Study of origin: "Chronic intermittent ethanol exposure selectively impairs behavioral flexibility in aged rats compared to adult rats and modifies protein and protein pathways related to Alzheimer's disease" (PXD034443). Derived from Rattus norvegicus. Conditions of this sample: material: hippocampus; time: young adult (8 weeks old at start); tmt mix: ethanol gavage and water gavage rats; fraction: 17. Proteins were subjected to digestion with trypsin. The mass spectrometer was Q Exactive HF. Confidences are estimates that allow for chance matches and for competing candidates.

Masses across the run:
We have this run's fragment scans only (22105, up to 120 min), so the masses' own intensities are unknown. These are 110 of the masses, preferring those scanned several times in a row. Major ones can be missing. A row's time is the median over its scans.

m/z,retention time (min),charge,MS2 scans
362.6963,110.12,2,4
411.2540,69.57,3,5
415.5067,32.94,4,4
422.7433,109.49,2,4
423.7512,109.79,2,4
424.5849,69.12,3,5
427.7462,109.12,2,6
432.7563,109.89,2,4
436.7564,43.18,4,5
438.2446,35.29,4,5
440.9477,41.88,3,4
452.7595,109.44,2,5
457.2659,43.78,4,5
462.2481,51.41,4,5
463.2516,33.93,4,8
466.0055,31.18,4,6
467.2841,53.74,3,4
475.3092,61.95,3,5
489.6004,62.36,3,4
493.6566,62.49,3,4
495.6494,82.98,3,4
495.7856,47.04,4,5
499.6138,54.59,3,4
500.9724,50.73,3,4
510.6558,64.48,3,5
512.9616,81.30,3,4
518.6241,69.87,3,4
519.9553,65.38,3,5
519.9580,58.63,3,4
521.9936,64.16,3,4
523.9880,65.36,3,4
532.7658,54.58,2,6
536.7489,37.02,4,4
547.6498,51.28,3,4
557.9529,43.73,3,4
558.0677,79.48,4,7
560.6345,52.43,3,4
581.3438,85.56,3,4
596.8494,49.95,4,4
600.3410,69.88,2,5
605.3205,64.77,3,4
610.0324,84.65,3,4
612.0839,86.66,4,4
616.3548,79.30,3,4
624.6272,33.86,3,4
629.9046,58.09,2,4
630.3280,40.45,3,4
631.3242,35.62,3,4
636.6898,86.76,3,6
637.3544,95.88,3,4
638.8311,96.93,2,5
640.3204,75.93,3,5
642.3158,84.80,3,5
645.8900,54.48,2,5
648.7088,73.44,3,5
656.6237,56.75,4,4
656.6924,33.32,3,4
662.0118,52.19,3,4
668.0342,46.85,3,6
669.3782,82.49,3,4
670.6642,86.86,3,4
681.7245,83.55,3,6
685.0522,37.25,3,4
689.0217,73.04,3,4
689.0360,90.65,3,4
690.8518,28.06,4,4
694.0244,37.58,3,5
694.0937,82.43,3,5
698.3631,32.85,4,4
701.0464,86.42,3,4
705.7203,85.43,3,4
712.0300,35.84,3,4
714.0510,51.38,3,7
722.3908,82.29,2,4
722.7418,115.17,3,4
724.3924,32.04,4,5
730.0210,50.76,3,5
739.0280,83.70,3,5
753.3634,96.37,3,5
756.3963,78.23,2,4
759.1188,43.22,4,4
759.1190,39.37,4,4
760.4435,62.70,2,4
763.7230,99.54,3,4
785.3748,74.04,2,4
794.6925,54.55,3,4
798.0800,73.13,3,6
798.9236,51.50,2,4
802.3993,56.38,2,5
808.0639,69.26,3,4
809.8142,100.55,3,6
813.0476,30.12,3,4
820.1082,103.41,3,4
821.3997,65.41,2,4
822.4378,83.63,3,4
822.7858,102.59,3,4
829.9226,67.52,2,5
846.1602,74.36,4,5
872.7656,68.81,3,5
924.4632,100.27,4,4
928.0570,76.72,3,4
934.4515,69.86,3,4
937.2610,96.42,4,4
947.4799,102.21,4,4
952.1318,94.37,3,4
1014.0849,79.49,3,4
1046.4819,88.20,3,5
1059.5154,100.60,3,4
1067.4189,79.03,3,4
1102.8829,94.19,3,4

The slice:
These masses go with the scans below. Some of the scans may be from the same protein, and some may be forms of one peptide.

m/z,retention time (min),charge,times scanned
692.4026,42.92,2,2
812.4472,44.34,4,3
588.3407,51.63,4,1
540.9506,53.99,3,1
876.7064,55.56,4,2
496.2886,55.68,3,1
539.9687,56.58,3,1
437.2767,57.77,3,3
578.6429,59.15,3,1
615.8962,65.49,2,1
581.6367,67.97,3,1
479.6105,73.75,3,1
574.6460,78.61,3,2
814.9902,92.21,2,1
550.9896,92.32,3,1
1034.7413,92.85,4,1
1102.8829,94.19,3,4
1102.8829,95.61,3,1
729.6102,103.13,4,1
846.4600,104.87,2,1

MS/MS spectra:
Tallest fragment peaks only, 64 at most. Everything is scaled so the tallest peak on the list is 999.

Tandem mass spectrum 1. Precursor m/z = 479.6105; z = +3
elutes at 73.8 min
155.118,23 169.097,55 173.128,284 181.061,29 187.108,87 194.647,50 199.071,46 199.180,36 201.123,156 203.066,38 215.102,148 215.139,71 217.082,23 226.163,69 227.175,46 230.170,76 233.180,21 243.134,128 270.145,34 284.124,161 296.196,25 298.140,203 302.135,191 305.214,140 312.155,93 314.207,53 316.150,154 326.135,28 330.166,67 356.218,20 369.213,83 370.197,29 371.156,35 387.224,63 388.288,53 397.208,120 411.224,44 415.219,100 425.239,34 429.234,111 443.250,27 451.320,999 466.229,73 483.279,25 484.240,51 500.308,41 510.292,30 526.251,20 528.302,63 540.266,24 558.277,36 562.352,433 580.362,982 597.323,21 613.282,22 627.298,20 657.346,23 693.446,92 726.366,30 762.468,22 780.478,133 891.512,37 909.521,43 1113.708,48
Assigned peaks: y1 (451.320); y1 2+ (226.163); y2 (580.362); y3 (693.446); y4 (780.478); y5 (909.521); b2 (215.102); b3 (302.135); b4 (415.219); b5 (528.302); b6 (657.346); y2-H2O (562.352); y4-H2O (762.468); y5-H2O (891.512); b3-H2O (284.124); b4-H2O (397.208); b5-H2O (510.292); b7-H2O (726.366); a2 (187.108); a4 (387.224); a5 (500.308); int. SL-CO (173.128); int. ES-H2O (199.071); int. LL-CO (199.180); int. SL (201.123); int. DS (203.066); int. LE-CO (215.139); int. ES (217.082); int. LL (227.175); int. LE (243.134); int. SLL-H2O (296.196); int. DSL-H2O (298.140); int. LES-H2O (312.155); int. SLL (314.207); int. DSL (316.150); int. LES (330.166); int. LLE (356.218); int. DSLL (429.234); int. SLLE (443.250); tag ion (305.214)
Possible identities: {"VDSLLESLEK(+304.21)": "99%"}
Source protein: Heterogeneous nuclear ribonucleoprotein C (Hnrnpc, G3V9R8)

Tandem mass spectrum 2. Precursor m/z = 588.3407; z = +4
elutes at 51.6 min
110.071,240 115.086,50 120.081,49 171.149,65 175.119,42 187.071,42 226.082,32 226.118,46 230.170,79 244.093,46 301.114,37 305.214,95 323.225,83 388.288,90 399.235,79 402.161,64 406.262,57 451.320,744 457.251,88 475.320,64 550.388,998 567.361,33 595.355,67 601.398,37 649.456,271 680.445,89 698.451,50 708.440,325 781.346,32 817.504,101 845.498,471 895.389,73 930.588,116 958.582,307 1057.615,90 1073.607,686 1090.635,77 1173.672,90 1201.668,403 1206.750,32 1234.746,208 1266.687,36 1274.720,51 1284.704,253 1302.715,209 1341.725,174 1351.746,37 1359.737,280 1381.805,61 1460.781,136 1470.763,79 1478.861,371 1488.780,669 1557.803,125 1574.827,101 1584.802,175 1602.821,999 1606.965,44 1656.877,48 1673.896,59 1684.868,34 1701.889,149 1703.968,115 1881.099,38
Assigned peaks: y1 (451.320); y2 (550.388); y3 (649.456); b3 (399.235); b5 (595.355); b6 (708.440); b7 (845.498); b8 (958.582); b9 (1073.607); b10 (1201.668); b11 (1302.715); b12 (1359.737); b13 (1488.780); b14 (1602.821); b15 (1701.889); b11-H2O (1284.704); b12-H2O (1341.725); b13-H2O (1470.763); b14-H2O (1584.802); b15-NH3 (1684.868); a5 (567.361); a6 (680.445); a7 (817.504); a8 (930.588); a10 (1173.672); a11 (1274.720); a13 (1460.781); a14 (1574.827); a15 (1673.896); int. GE (187.071); int. DQ (244.093); int. GEN (301.114); int. DQTG (402.161); H immonium (110.071); tag ion (305.214)
Possible identities: {"LERPVIHIDQTGENVVVK(+304.21)": "99%"}
Source protein: Amine oxidase [flavin-containing] B (Maob, P19643)

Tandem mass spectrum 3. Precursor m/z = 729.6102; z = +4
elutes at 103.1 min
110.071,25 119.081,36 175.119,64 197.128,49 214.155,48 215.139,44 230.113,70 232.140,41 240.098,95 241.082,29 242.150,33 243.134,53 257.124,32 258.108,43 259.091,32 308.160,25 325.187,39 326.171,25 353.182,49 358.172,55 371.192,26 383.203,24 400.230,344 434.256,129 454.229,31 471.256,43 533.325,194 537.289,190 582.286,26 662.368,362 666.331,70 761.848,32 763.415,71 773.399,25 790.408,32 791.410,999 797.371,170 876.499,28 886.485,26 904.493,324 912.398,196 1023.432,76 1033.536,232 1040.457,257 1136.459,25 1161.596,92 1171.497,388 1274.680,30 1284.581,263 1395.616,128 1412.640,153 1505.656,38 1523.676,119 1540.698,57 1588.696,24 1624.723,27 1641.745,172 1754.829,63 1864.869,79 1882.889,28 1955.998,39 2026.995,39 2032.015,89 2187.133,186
Assigned peaks: y1 (175.119); y3 (400.230); y4 (537.289); y5 (666.331); y6 (797.371); y7 (912.398); y8 (1040.457); y9 (1171.497); y10 (1284.581); y11 (1412.640); y12 (1540.698); y13 (1641.745); y14 (1754.829); y15 (1882.889); b1 (434.256); b2 (533.325); b3 (662.368); b4 (791.410); b5 (904.493); b6 (1033.536); b7 (1161.596); b8 (1274.680); y3-NH3 (383.203); y8-NH3 (1023.432); y11-NH3 (1395.616); y12-NH3 (1523.676); y12-H2O 2+ (761.848); y13-NH3 (1624.723); y15-H2O (1864.869); b4-H2O (773.399); b5-H2O (886.485); a4 (763.415); a5 (876.499); int. LT-H2O (197.128); int. QL-CO (214.155); int. LT (215.139); int. TQ (230.113); int. EQ-H2O (240.098); int. EE-H2O (241.082); int. QL (242.150); int. EL (243.134); int. QQ (257.124); int. EQ (258.108); int. EE (259.091); int. LEQ-H2O (353.182); int. TQQ (358.172); int. LEQ (371.192); int. QLTQ (471.256); H immonium (110.071)
Possible identities: {"(+304.21)-EVEELEQLTQQLMQDMEHPQR": "99%"}
Source protein: Zyxin (Zyx, D4A7U1)

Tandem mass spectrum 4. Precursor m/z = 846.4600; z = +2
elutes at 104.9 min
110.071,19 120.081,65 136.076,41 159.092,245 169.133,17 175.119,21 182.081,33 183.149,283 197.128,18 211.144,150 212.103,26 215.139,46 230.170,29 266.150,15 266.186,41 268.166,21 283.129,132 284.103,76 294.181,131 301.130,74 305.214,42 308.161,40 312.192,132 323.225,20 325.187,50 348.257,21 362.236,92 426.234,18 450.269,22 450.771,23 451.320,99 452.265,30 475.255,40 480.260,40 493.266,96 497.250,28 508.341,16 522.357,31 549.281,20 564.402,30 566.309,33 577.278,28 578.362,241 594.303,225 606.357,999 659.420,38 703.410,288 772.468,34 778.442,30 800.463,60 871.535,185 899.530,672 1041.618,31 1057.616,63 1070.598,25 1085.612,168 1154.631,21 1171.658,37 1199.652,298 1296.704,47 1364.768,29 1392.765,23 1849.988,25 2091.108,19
Assigned peaks: y1 (182.081); y2 (283.129); y4 (493.266); b1 (362.236); b3 (606.357); b4 (703.410); b5 (800.463); b6 (899.530); b7 (1085.612); b8 (1199.652); b9 (1296.704); y4-H2O (475.255); b10-NH3 (1392.765); a3 (578.362); a5 (772.468); a6 (871.535); a7 (1057.616); a8 (1171.658); int. PV-CO (169.133); int. PI-CO (183.149); int. PV (197.128); int. PI (211.144); int. NP (212.103); int. IT (215.139); int. PPV (294.181); int. WN (301.130); int. PIT (312.192); int. NPI (325.187); int. NPIT (426.234); int. PPVW (480.260); int. PVWN (497.250); int. PPVWN (594.303); F immonium (120.081); Y immonium (136.076); W immonium (159.092); tag ion (305.214)
Possible identities: {"(+304.21)-GPFPPVWNPITY": "99%"}
Source protein: Amine oxidase [flavin-containing] B (Maob, P19643)

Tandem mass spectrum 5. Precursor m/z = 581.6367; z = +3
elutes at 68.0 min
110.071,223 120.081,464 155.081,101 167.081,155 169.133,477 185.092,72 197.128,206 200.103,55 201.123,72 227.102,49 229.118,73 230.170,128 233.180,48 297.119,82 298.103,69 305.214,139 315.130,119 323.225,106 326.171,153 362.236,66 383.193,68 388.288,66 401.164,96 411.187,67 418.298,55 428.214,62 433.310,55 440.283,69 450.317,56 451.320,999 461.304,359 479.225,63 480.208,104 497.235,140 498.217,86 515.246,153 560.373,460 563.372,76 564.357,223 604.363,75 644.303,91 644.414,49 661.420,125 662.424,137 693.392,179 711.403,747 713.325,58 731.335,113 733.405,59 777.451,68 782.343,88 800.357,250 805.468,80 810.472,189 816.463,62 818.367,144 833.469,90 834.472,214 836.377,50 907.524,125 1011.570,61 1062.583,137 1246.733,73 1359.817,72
Assigned peaks: y1 (451.320); y3 (711.403); y4 (810.472); y5 (907.524); b2 (200.103); b3 (315.130); b4 (428.214); b5 (515.246); b8 (836.377); y1-H2O (433.310); y3-H2O (693.392); b3-H2O (297.119); b3-NH3 (298.103); b4-NH3 (411.187); b5-H2O (497.235); b5-NH3 (498.217); b6-H2O (644.303); b7-H2O (731.335); b8-H2O (818.367); int. SP-H2O (167.081); int. PV-CO (169.133); int. SP (185.092); int. PV (197.128); int. LS (201.123); int. DL (229.118); int. PVE (326.171); F immonium (120.081); tag ion (305.214)
Possible identities: {"QADLSFSSPVEMK(+304.21)": "99%"}
Source protein: Heterogeneous nuclear ribonucleoprotein C (Hnrnpc, G3V9R8)

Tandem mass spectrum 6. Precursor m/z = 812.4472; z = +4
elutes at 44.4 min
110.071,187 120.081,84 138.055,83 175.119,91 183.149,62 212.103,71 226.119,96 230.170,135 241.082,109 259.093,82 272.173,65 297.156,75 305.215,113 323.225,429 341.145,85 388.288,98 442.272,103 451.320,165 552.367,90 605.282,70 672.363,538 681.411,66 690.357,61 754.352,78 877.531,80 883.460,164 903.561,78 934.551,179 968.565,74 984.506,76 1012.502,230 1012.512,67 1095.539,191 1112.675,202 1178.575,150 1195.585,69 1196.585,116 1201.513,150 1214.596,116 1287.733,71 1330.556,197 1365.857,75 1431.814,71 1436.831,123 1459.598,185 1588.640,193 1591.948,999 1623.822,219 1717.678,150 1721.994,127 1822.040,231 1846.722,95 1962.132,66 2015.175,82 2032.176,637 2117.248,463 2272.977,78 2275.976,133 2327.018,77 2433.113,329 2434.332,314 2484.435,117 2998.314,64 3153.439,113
Assigned peaks: y1 (451.320); y2 (552.367); y3 (681.411); y5 (877.531); y6 (934.551); y10 (1721.994); y12 2+ (968.565); b1 (442.272); b3 (672.363); b5 (883.460); b6 (1012.502); b8 (1214.596); y13-H2O (2015.175); b7-H2O (1095.539); b8-H2O (1196.585); a6 (984.506); int. EPN (341.145); H immonium (110.071); tag ion (305.215)
Possible identities: {"(+304.21)-HTEPNETTPLTEPEK(+304.21)GPVETK(+304.21)": "99%"}
Source protein: Neural cell adhesion molecule 1 (Ncam1, P13596)

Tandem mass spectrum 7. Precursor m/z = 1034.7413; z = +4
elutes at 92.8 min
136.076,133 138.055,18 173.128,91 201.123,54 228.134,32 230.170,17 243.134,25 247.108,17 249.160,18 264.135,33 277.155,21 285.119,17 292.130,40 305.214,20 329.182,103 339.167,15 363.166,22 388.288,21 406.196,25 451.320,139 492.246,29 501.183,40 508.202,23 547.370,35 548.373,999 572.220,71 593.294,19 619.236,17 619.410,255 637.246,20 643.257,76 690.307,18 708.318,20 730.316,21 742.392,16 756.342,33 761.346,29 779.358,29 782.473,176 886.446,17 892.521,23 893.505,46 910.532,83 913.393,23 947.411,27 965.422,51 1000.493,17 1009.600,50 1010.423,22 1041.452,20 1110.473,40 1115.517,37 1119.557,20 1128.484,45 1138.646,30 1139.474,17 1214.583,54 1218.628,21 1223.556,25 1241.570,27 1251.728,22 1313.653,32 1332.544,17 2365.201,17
Assigned peaks: y1 (451.320); y2 (548.373); y3 (619.410); y4 (782.473); y5 (910.532); y6 (1009.600); y7 (1138.646); y8 (1251.728); b2 (201.123); b3 (329.182); b4 (492.246); b5 (593.294); b6 (708.318); b7 (779.358); b9 (965.422); b10 (1128.484); b11 (1241.570); y5-NH3 (893.505); b6-H2O (690.307); b7-H2O (761.346); b9-H2O (947.411); b10-H2O (1110.473); b11-H2O (1223.556); a2 (173.128); int. VQ (228.134); int. LE (243.134); int. YI-CO (249.160); int. QY-CO (264.135); int. YI (277.155); int. QY (292.130); int. QYA (363.166); int. EYI (406.196); int. QYTD (508.202); Y immonium (136.076); tag ion (305.214)
Possible identities: {"SIQYTDAGEYIC(+57.02)TASNTIGQDSQSMYLEVQYAPK(+304.21)": "99%"}
Source protein: Neural cell adhesion molecule 1 (Ncam1, P13596)

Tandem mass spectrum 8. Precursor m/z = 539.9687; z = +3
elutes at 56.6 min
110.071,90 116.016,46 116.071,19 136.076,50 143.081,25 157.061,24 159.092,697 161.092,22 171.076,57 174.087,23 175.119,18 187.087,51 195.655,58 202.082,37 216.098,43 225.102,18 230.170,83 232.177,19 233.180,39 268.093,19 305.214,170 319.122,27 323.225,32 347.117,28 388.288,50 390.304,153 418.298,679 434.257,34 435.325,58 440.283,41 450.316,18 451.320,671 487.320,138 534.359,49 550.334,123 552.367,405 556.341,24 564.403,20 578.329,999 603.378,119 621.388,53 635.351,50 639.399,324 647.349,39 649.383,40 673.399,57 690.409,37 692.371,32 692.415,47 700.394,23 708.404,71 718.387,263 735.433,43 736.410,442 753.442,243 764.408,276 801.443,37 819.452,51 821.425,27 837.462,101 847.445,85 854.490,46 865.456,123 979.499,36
Assigned peaks: y1 (451.320); y2 (552.367); y3 (639.399); y4 (753.442); y5 (854.490); b1 (418.298); b2 (578.329); b3 (764.408); b4 (865.456); b5 (979.499); y2-H2O (534.359); y3-H2O (621.388); y4-H2O (735.433); y5-NH3 (837.462); b4-H2O (847.445); a1 (390.304); a2 (550.334); a3 (736.410); int. NS-CO (174.087); int. NS (202.082); int. TN (216.098); int. C(+57.02)W-CO (319.122); int. C(+57.02)W (347.117); W immonium (159.092); tag ion (305.214)
Possible identities: {"(+304.21)-IC(+57.02)WTNSTK(+304.21)": "99%"}
Source protein: Amine oxidase [flavin-containing] B (Maob, P19643)

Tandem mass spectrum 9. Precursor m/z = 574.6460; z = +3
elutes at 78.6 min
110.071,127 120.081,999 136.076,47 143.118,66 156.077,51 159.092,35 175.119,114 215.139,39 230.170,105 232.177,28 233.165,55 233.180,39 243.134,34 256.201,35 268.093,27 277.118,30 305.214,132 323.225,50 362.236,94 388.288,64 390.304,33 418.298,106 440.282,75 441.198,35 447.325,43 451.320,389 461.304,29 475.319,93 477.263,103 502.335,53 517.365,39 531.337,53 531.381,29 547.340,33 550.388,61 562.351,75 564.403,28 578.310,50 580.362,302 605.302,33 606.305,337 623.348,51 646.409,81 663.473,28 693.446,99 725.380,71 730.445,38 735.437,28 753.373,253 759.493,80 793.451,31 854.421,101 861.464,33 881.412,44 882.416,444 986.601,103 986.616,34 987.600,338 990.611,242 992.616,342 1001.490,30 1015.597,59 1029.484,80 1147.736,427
Assigned peaks: y1 (451.320); y2 (580.362); y3 (693.446); b1 (362.236); b2 (477.263); b3 (606.305); b4 (753.373); b5 (882.416); b6 (1029.484); y2-H2O (562.351); a3 (578.310); a4 (725.380); a5 (854.421); a6 (1001.490); precursor 2+ (861.464); int. LE-CO (215.139); int. LE (243.134); int. EF (277.118); F immonium (120.081); tag ion (305.214)
Possible identities: {"(+304.21)-GDEFEFLEK(+304.21)": "99%"}
Source protein: E3 ubiquitin/ISG15 ligase TRIM25 (Trim25, Q6P7B3)

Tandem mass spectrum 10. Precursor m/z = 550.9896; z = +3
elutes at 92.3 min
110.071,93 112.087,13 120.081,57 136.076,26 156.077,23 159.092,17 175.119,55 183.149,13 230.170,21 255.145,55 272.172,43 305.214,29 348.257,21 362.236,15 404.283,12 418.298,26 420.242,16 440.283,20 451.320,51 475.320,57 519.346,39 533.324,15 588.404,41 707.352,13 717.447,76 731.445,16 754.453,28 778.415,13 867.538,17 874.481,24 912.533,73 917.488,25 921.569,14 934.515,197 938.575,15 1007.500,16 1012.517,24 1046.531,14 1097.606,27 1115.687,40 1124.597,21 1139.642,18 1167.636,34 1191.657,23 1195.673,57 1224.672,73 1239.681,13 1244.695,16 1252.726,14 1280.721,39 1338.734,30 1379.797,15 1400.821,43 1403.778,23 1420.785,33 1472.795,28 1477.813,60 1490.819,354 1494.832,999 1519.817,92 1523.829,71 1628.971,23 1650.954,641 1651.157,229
Assigned peaks: y1 (175.119); y2 (272.172); y8 (912.533); b1 (362.236); b2 (475.320); b3 (588.404); b8 (1167.636); b9 (1280.721); b10 (1379.797); y2-NH3 (255.145); y9-NH3 (1046.531); a8 (1139.642); a9 (1252.726); precursor (1650.954); R-NH3 immonium (112.087); tag ion (305.214)
Possible identities: {"(+304.21)-GLIEPISMIVPR with a sodium ion in place of a proton (+21.982 Da); the site is not settled": "40%"}
Source protein: Coronin (Coro2b, F1LMV9), if the peptide is right

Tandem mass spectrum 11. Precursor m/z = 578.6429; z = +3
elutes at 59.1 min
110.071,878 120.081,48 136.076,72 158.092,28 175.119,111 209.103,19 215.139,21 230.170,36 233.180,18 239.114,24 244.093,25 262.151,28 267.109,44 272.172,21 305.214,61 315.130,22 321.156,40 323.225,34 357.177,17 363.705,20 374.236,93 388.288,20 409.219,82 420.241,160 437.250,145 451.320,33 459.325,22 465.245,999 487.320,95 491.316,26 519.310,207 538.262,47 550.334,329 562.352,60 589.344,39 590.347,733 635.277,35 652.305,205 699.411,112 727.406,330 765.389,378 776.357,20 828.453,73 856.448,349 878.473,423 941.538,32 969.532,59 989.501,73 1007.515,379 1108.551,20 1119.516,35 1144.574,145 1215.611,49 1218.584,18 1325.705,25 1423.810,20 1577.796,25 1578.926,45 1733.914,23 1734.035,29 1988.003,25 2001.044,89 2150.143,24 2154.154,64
Assigned peaks: y1 (175.119); y3 (409.219); y4 (538.262); y5 (652.305); y6 (765.389); y7 (878.473); y8 (1007.515); y9 (1144.574); y10 (1215.611); b1 (420.241); b2 (519.310); b3 (590.347); b4 (727.406); b5 (856.448); b6 (969.532); b9 (1325.705); y1-NH3 (158.092); y2-NH3 (321.156); y5-NH3 (635.277); y8-H2O (989.501); a2 (491.316); a3 (562.352); a4 (699.411); a5 (828.453); a6 (941.538); precursor (1733.914); int. AH (209.103); int. HE-CO (239.114); int. NE (244.093); int. HE (267.109); int. NEA (315.130); int. LNE (357.177); H immonium (110.071); Y immonium (136.076); tag ion (305.214)
Possible identities: {"(+304.21)-DVAHEILNEAYR": "99%"}
Source protein: Pituitary adenylate cyclase-activating polypeptide (Adcyap1, P13589)

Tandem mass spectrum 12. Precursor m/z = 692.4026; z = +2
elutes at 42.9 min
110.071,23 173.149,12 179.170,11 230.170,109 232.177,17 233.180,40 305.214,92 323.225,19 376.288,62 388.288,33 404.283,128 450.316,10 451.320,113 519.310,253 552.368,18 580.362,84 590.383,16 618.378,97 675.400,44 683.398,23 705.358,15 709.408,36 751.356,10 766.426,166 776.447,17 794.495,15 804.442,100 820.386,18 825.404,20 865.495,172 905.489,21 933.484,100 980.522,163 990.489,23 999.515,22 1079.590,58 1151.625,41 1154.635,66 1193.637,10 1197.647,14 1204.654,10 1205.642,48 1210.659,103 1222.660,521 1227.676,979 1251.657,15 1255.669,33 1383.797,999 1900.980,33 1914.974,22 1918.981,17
Assigned peaks: y1 (451.320); y2 (580.362); y3 (709.408); y4 (766.426); y5 (865.495); y6 (980.522); b1 (404.283); b2 (519.310); b3 (618.378); b4 (675.400); b5 (804.442); b6 (933.484); a1 (376.288); a3 (590.383); a5 (776.447); a6 (905.489); precursor-H2O 2+ (683.398); precursor (1383.797); tag ion (305.214)
Possible identities: {"(+304.21)-VDVGEEK(+304.21)": "99%"}
Source protein: Cystatin-B (Cstb, P01041)

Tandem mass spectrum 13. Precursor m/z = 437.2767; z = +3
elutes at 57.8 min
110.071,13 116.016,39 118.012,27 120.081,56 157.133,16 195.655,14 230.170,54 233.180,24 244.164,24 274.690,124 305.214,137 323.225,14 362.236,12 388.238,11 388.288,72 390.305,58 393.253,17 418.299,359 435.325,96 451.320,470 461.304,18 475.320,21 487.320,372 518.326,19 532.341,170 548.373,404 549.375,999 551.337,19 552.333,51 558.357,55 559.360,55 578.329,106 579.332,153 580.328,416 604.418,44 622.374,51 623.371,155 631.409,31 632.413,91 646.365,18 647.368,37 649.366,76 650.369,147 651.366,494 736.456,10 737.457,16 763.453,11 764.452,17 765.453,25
Assigned peaks: y1 (451.320); y2 (548.373); y2 2+ (274.690); b1 (362.236); b2 (475.320); b3 (532.341); b4 (631.409); tag ion (305.214)
Possible identities: {"(+304.21)-GLGVMPK(+304.21)": "99%"}
Source protein: Coronin (Coro2b, F1LMV9)

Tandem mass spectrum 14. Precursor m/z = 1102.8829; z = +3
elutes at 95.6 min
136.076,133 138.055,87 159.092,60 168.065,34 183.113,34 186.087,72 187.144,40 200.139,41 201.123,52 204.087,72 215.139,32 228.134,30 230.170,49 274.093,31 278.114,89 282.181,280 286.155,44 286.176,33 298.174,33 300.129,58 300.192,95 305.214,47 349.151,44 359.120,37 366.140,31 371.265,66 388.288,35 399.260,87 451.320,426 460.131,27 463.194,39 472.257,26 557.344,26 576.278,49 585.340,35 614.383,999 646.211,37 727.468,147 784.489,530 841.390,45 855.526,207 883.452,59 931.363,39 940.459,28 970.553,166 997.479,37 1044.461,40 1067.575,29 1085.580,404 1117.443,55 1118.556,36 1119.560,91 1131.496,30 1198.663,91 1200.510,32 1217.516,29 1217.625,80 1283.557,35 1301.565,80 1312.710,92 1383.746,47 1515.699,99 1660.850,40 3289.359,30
Assigned peaks: y1 (451.320); y2 (614.383); y3 (727.468); y4 (784.489); y5 (855.526); y6 (970.553); y7 (1085.580); y8 (1198.663); y9 (1312.710); y10 (1383.746); y12 (1660.850); b2 (201.123); b3 (300.192); b4 (399.260); b5 (585.340); b9 (1044.461); b10 (1131.496); y7-H2O (1067.575); b2-H2O (183.113); b3-H2O (282.181); b11-H2O (1200.510); b12-H2O (1301.565); b14-H2O (1515.699); a4 (371.265); a5 (557.344); int. NA (186.087); int. TL-CO (187.144); int. NI-CO (200.139); int. TL (215.139); int. NI (228.134); int. YN (278.114); int. VW (286.155); int. SVV (286.176); int. NAN (300.129); int. YNA (349.151); int. DDAG (359.120); int. NDDD (460.131); int. YNAN (463.194); int. SVVW (472.257); Y immonium (136.076); W immonium (159.092); tag ion (305.214)
Possible identities: {"ISVVWNDDDSSTLTIYNANIDDAGIYK(+304.21)": "99%"}
Source protein: Neural cell adhesion molecule 1 (Ncam1, P13596)

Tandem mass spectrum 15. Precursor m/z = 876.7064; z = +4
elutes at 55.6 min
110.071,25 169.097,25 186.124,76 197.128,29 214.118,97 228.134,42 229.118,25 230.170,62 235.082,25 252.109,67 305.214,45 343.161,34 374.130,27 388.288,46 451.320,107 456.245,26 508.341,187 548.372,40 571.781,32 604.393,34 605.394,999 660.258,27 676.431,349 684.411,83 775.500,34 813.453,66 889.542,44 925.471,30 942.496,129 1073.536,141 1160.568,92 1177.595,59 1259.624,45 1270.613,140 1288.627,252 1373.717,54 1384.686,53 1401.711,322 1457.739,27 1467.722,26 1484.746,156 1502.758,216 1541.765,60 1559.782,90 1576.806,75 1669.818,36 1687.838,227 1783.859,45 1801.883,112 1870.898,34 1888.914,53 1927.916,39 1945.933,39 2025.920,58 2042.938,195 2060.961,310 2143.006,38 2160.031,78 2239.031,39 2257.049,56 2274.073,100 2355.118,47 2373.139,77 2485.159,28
Assigned peaks: y1 (451.320); y2 (508.341); y3 (605.394); y4 (676.431); y5 (775.500); y6 (889.542); b2 (252.109); b3 (684.411); b4 (813.453); b5 (942.496); b6 (1073.536); b7 (1160.568); b8 (1288.627); b9 (1401.711); b10 (1502.758); b11 (1559.782); b12 (1687.838); b13 (1801.883); b14 (1888.914); b15 (1945.933); b16 (2060.961); b17 (2160.031); b18 (2274.073); b19 (2373.139); b2-NH3 (235.082); b5-NH3 (925.471); b7-H2O 2+ (571.781); b8-H2O (1270.613); b9-NH3 (1384.686); b10-H2O (1484.746); b11-H2O (1541.765); b12-H2O (1669.818); b13-H2O (1783.859); b14-H2O (1870.898); b15-H2O (1927.916); b16-H2O (2042.938); b17-NH3 (2143.006); b18-NH3 (2257.049); b19-H2O (2355.118); b20-NH3 (2485.159); a9 (1373.717); int. AP (169.097); int. VN-CO (186.124); int. VN (214.118); int. IN (228.134); int. VE (229.118); int. NVE (343.161); int. NSGD (374.130); int. NVEI (456.245); H immonium (110.071); tag ion (305.214)
Possible identities: {"NHK(+304.21)EEMSQLTGQNSGDVNVEINVAPGK(+304.21)": "99%"}
Source protein: Keratin, type I cytoskeletal 9 (KRT9, P35527, Homo sapiens) (or a close relative), a common contaminant

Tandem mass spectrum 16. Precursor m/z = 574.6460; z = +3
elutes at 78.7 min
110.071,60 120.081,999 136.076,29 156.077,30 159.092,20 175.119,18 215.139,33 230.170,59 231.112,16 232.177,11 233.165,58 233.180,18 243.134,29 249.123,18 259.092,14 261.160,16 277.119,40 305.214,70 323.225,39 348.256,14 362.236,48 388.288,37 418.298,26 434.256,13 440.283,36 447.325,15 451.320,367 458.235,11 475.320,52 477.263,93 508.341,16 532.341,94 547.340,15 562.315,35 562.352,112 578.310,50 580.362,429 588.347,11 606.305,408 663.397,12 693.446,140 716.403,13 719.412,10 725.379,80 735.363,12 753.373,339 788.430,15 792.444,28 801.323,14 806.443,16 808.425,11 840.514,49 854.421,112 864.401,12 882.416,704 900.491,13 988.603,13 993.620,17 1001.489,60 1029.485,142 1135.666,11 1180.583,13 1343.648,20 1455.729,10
The same precursor as scan 9 and at about the same time. Shared peaks include scan 9's b2, b3, b4, b5, b6, y1, y2 and y3.
Assigned peaks: y1 (451.320); y2 (580.362); y3 (693.446); y4 (840.514); b1 (362.236); b2 (477.263); b3 (606.305); b4 (753.373); b5 (882.416); b6 (1029.485); y2-H2O (562.352); b4-H2O (735.363); b5-H2O (864.401); a3 (578.310); a4 (725.379); a5 (854.421); a6 (1001.489); int. LE-CO (215.139); int. FL-CO (233.165); int. LE (243.134); int. EF-CO (249.123); int. FL (261.160); int. EF (277.119); F immonium (120.081); tag ion (305.214)
Possible identities: {"(+304.21)-GDEFEFLEK(+304.21)": "99%"}
Source protein: E3 ubiquitin/ISG15 ligase TRIM25 (Trim25, Q6P7B3)

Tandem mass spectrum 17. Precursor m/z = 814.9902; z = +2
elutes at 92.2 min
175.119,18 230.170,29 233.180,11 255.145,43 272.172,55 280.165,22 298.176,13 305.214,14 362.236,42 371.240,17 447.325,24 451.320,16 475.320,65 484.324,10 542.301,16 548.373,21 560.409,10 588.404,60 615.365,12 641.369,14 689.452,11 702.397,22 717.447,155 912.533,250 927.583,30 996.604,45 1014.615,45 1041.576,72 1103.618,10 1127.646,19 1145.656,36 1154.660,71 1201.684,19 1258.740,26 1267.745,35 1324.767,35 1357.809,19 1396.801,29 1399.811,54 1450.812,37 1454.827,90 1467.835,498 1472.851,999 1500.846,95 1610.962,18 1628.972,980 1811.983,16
Assigned peaks: y1 (175.119); y2 (272.172); y3 (371.240); y4 (484.324); y5 (615.365); y6 (702.397); y8 (912.533); y9 (1041.576); y10 (1154.660); y11 (1267.745); b1 (362.236); b2 (475.320); b3 (588.404); b4 (717.447); b6 (927.583); b7 (1014.615); b8 (1145.656); b9 (1258.740); b10 (1357.809); y2-NH3 (255.145); b7-H2O (996.604); b8-H2O (1127.646); a2 (447.325); a3 (560.409); a4 (689.452); precursor (1628.972); int. PIS-H2O (280.165); int. PIS (298.176); int. PISMI (542.301); int. PISMIV (641.369); tag ion (305.214)
Possible identities: {"(+304.21)-GLIEPISMIVPR": "99%"}
Source protein: Coronin (Coro2b, F1LMV9)

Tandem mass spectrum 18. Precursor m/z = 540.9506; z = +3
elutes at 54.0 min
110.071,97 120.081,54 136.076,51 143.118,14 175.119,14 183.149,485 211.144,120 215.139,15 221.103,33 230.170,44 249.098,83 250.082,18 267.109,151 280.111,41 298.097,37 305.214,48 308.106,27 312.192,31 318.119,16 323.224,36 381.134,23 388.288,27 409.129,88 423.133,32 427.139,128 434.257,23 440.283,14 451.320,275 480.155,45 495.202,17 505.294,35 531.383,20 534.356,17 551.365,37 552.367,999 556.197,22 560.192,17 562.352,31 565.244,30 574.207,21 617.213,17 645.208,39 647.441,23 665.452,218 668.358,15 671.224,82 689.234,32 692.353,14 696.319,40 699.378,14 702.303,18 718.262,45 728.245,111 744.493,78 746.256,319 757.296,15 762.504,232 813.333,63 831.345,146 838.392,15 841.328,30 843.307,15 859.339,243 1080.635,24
Assigned peaks: y1 (451.320); y2 (552.367); y3 (665.452); y4 (762.504); b2 (267.109); b3 (427.139); b4 (574.207); b5 (689.234); b6 (746.256); b7 (859.339); y2-H2O (534.356); y3-H2O (647.441); y4-H2O (744.493); b2-H2O (249.098); b3-H2O (409.129); b4-H2O (556.197); b5-H2O (671.224); b6-H2O (728.245); b7-H2O (841.328); a6 (718.262); a7 (831.345); int. IP-CO (183.149); int. IP (211.144); int. IT (215.139); int. C(+57.02)F-CO (280.111); int. HC(+57.02) (298.097); int. C(+57.02)F (308.106); int. PIT (312.192); int. C(+57.02)FD (423.133); int. C(+57.02)FDG (480.155); int. HC(+57.02)FD (560.192); H immonium (110.071); F immonium (120.081); tag ion (305.214)
Possible identities: {"EHC(+57.02)FDGIPITK(+304.21)": "99%"}
Source protein: Coronin (Coro2b, F1LMV9)

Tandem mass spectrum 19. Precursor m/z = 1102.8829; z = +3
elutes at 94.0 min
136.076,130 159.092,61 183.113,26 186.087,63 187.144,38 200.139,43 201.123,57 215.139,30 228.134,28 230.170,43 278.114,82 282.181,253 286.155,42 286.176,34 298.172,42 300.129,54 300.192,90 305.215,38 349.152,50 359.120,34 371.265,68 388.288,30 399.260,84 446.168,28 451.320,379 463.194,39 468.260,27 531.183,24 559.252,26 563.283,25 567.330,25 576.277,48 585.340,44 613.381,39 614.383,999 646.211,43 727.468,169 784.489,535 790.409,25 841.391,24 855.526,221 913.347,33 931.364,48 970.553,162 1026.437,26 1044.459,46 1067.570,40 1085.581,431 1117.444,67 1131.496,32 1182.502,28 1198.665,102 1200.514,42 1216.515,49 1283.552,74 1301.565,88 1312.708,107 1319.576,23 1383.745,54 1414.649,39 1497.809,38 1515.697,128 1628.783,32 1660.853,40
The same precursor as scan 14, but 2 min earlier. Recurring here: that scan's y4, y5, y6, y7, y8, y9, y10 and y12.
Assigned peaks: y1 (451.320); y2 (614.383); y3 (727.468); y4 (784.489); y5 (855.526); y6 (970.553); y7 (1085.581); y8 (1198.665); y9 (1312.708); y10 (1383.745); y12 (1660.853); b2 (201.123); b3 (300.192); b4 (399.260); b5 (585.340); b9 (1044.459); b10 (1131.496); b12 (1319.576); y7-H2O (1067.570); b2-H2O (183.113); b3-H2O (282.181); b5-H2O (567.330); b11-H2O (1200.514); b12-H2O (1301.565); b13-H2O (1414.649); b14-H2O (1515.697); b15-H2O (1628.783); a4 (371.265); int. NA (186.087); int. TL-CO (187.144); int. NI-CO (200.139); int. TL (215.139); int. NI (228.134); int. YN (278.114); int. VW (286.155); int. SVV (286.176); int. NAN (300.129); int. YNA (349.152); int. DDAG (359.120); int. YNAN (463.194); int. WNDD (531.183); Y immonium (136.076); W immonium (159.092); tag ion (305.215)
Possible identities: {"ISVVWNDDDSSTLTIYNANIDDAGIYK(+304.21)": "99%"}
Source protein: Neural cell adhesion molecule 1 (Ncam1, P13596)

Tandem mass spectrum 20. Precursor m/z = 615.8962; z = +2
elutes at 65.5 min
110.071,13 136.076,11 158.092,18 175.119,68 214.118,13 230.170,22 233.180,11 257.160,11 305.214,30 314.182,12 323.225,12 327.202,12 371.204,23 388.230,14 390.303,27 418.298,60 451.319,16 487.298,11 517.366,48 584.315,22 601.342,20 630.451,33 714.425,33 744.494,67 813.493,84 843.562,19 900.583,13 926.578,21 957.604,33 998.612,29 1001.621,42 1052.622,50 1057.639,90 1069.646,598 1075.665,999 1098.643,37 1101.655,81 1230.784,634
Assigned peaks: y1 (175.119); y4 (388.230); y5 (487.298); y6 (601.342); y7 (714.425); y8 (813.493); b1 (418.298); b2 (517.366); b3 (630.451); b4 (744.494); b5 (843.562); b6 (900.583); b7 (957.604); y1-NH3 (158.092); y2-NH3 (257.160); y3-NH3 (314.182); y4-NH3 (371.204); y6-NH3 (584.315); a1 (390.303); precursor (1230.784); tag ion (305.214)
Possible identities: {"(+304.21)-IVINVGGVR": "99%"}
Source protein: Voltage-gated potassium channel KCNC3 (Kcnc3, Q01956)

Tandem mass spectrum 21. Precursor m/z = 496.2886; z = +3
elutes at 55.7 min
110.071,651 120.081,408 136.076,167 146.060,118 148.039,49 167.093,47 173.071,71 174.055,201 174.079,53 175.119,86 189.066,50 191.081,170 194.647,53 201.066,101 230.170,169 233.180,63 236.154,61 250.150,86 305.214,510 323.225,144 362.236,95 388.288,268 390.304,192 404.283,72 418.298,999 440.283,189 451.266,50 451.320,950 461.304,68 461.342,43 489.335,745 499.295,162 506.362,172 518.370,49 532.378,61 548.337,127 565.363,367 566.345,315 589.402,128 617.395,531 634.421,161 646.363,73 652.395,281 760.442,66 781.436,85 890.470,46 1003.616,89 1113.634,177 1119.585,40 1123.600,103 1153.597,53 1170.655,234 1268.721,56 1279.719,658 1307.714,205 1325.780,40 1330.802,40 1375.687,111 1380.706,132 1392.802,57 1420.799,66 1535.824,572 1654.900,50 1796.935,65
Assigned peaks: -
Possible identities: no reliable match

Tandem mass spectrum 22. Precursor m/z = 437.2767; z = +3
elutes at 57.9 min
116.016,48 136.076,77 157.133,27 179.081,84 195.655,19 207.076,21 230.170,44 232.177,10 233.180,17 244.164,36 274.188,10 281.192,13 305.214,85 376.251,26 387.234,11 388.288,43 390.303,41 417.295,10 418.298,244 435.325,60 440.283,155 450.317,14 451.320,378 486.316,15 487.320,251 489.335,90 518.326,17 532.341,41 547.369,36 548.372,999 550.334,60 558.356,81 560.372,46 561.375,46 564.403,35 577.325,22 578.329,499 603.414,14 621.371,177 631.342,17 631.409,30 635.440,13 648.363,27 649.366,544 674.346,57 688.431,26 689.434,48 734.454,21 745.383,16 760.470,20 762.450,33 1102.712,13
The same precursor as scan 13 and at about the same time. Recurring here: that scan's b3, b4, y1 and y2.
Assigned peaks: y1 (451.320); y2 (548.372); b3 (532.341); b4 (631.409); b5 (762.450); y4-H2O (760.470); a4 (603.414); a5 (734.454); tag ion (305.214)
Possible identities: {"(+304.21)-GLGVMPK(+304.21)": "65%", "(+304.21)-LGGVMPK(+304.21)": "5%"}
Source protein: Coronin (Coro2b, F1LMV9), if the peptide is right

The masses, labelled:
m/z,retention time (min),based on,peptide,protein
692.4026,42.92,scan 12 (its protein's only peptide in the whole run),(+304.21)-VDVGEEK(+304.21),Cstb (rests on one peptide)
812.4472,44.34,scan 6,(+304.21)-HTEPNETTPLTEPEK(+304.21)GPVETK(+304.21),Ncam1
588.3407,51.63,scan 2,LERPVIHIDQTGENVVVK(+304.21),Maob
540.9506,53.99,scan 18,EHC(+57.02)FDGIPITK(+304.21),Coro2b
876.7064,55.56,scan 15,NHK(+304.21)EEMSQLTGQNSGDVNVEINVAPGK(+304.21),"KRT9 of Homo sapiens (or a close relative), a contaminant"
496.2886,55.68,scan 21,no label,-
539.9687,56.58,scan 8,(+304.21)-IC(+57.02)WTNSTK(+304.21),Maob
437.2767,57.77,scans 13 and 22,(+304.21)-GLGVMPK(+304.21),Coro2b
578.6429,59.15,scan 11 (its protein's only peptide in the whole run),(+304.21)-DVAHEILNEAYR,Adcyap1 (rests on one peptide)
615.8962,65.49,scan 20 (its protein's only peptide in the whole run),(+304.21)-IVINVGGVR,Kcnc3 (rests on one peptide)
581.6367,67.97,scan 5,QADLSFSSPVEMK(+304.21),Hnrnpc
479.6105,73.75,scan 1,VDSLLESLEK(+304.21),Hnrnpc
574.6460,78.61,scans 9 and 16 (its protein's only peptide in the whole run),(+304.21)-GDEFEFLEK(+304.21),Trim25 (rests on one peptide)
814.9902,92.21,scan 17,(+304.21)-GLIEPISMIVPR,Coro2b
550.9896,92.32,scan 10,"(+304.21)-GLIEPISMIVPR and a sodium ion in place of a proton (+21.982 Da), position not fixed by the fragments (only a guess)","Coro2b, if the peptide is right"
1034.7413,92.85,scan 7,SIQYTDAGEYIC(+57.02)TASNTIGQDSQSMYLEVQYAPK(+304.21),Ncam1
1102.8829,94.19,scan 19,ISVVWNDDDSSTLTIYNANIDDAGIYK(+304.21),Ncam1
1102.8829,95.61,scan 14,ISVVWNDDDSSTLTIYNANIDDAGIYK(+304.21),Ncam1
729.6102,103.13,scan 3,(+304.21)-EVEELEQLTQQLMQDMEHPQR,Zyx
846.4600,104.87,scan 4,(+304.21)-GPFPPVWNPITY,Maob

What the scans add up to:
- Scans 1 and 5: 2 peptides of Heterogeneous nuclear ribonucleoprotein C (Hnrnpc, G3V9R8). These scans cover residues 193-202 and 210-222 of its 298 residues.
- Scans 2, 4 and 8: 3 peptides of Amine oxidase [flavin-containing] B (Maob, P19643). These scans cover residues 101-112, 155-162 and 231-248 of its 520 residues.
- Scans 6, 7, 14 and 19: 3 peptides of Neural cell adhesion molecule 1 (Ncam1, P13596). These scans cover residues 69-95, 385-418 and 806-826 of its 858 residues.
- Scans 13, 17 and 18: 3 peptides of Coronin (Coro2b, F1LMV9). These scans cover residues 28-38, 321-327 and 348-359 of its 480 residues. Scans 10 and 22 may belong here too.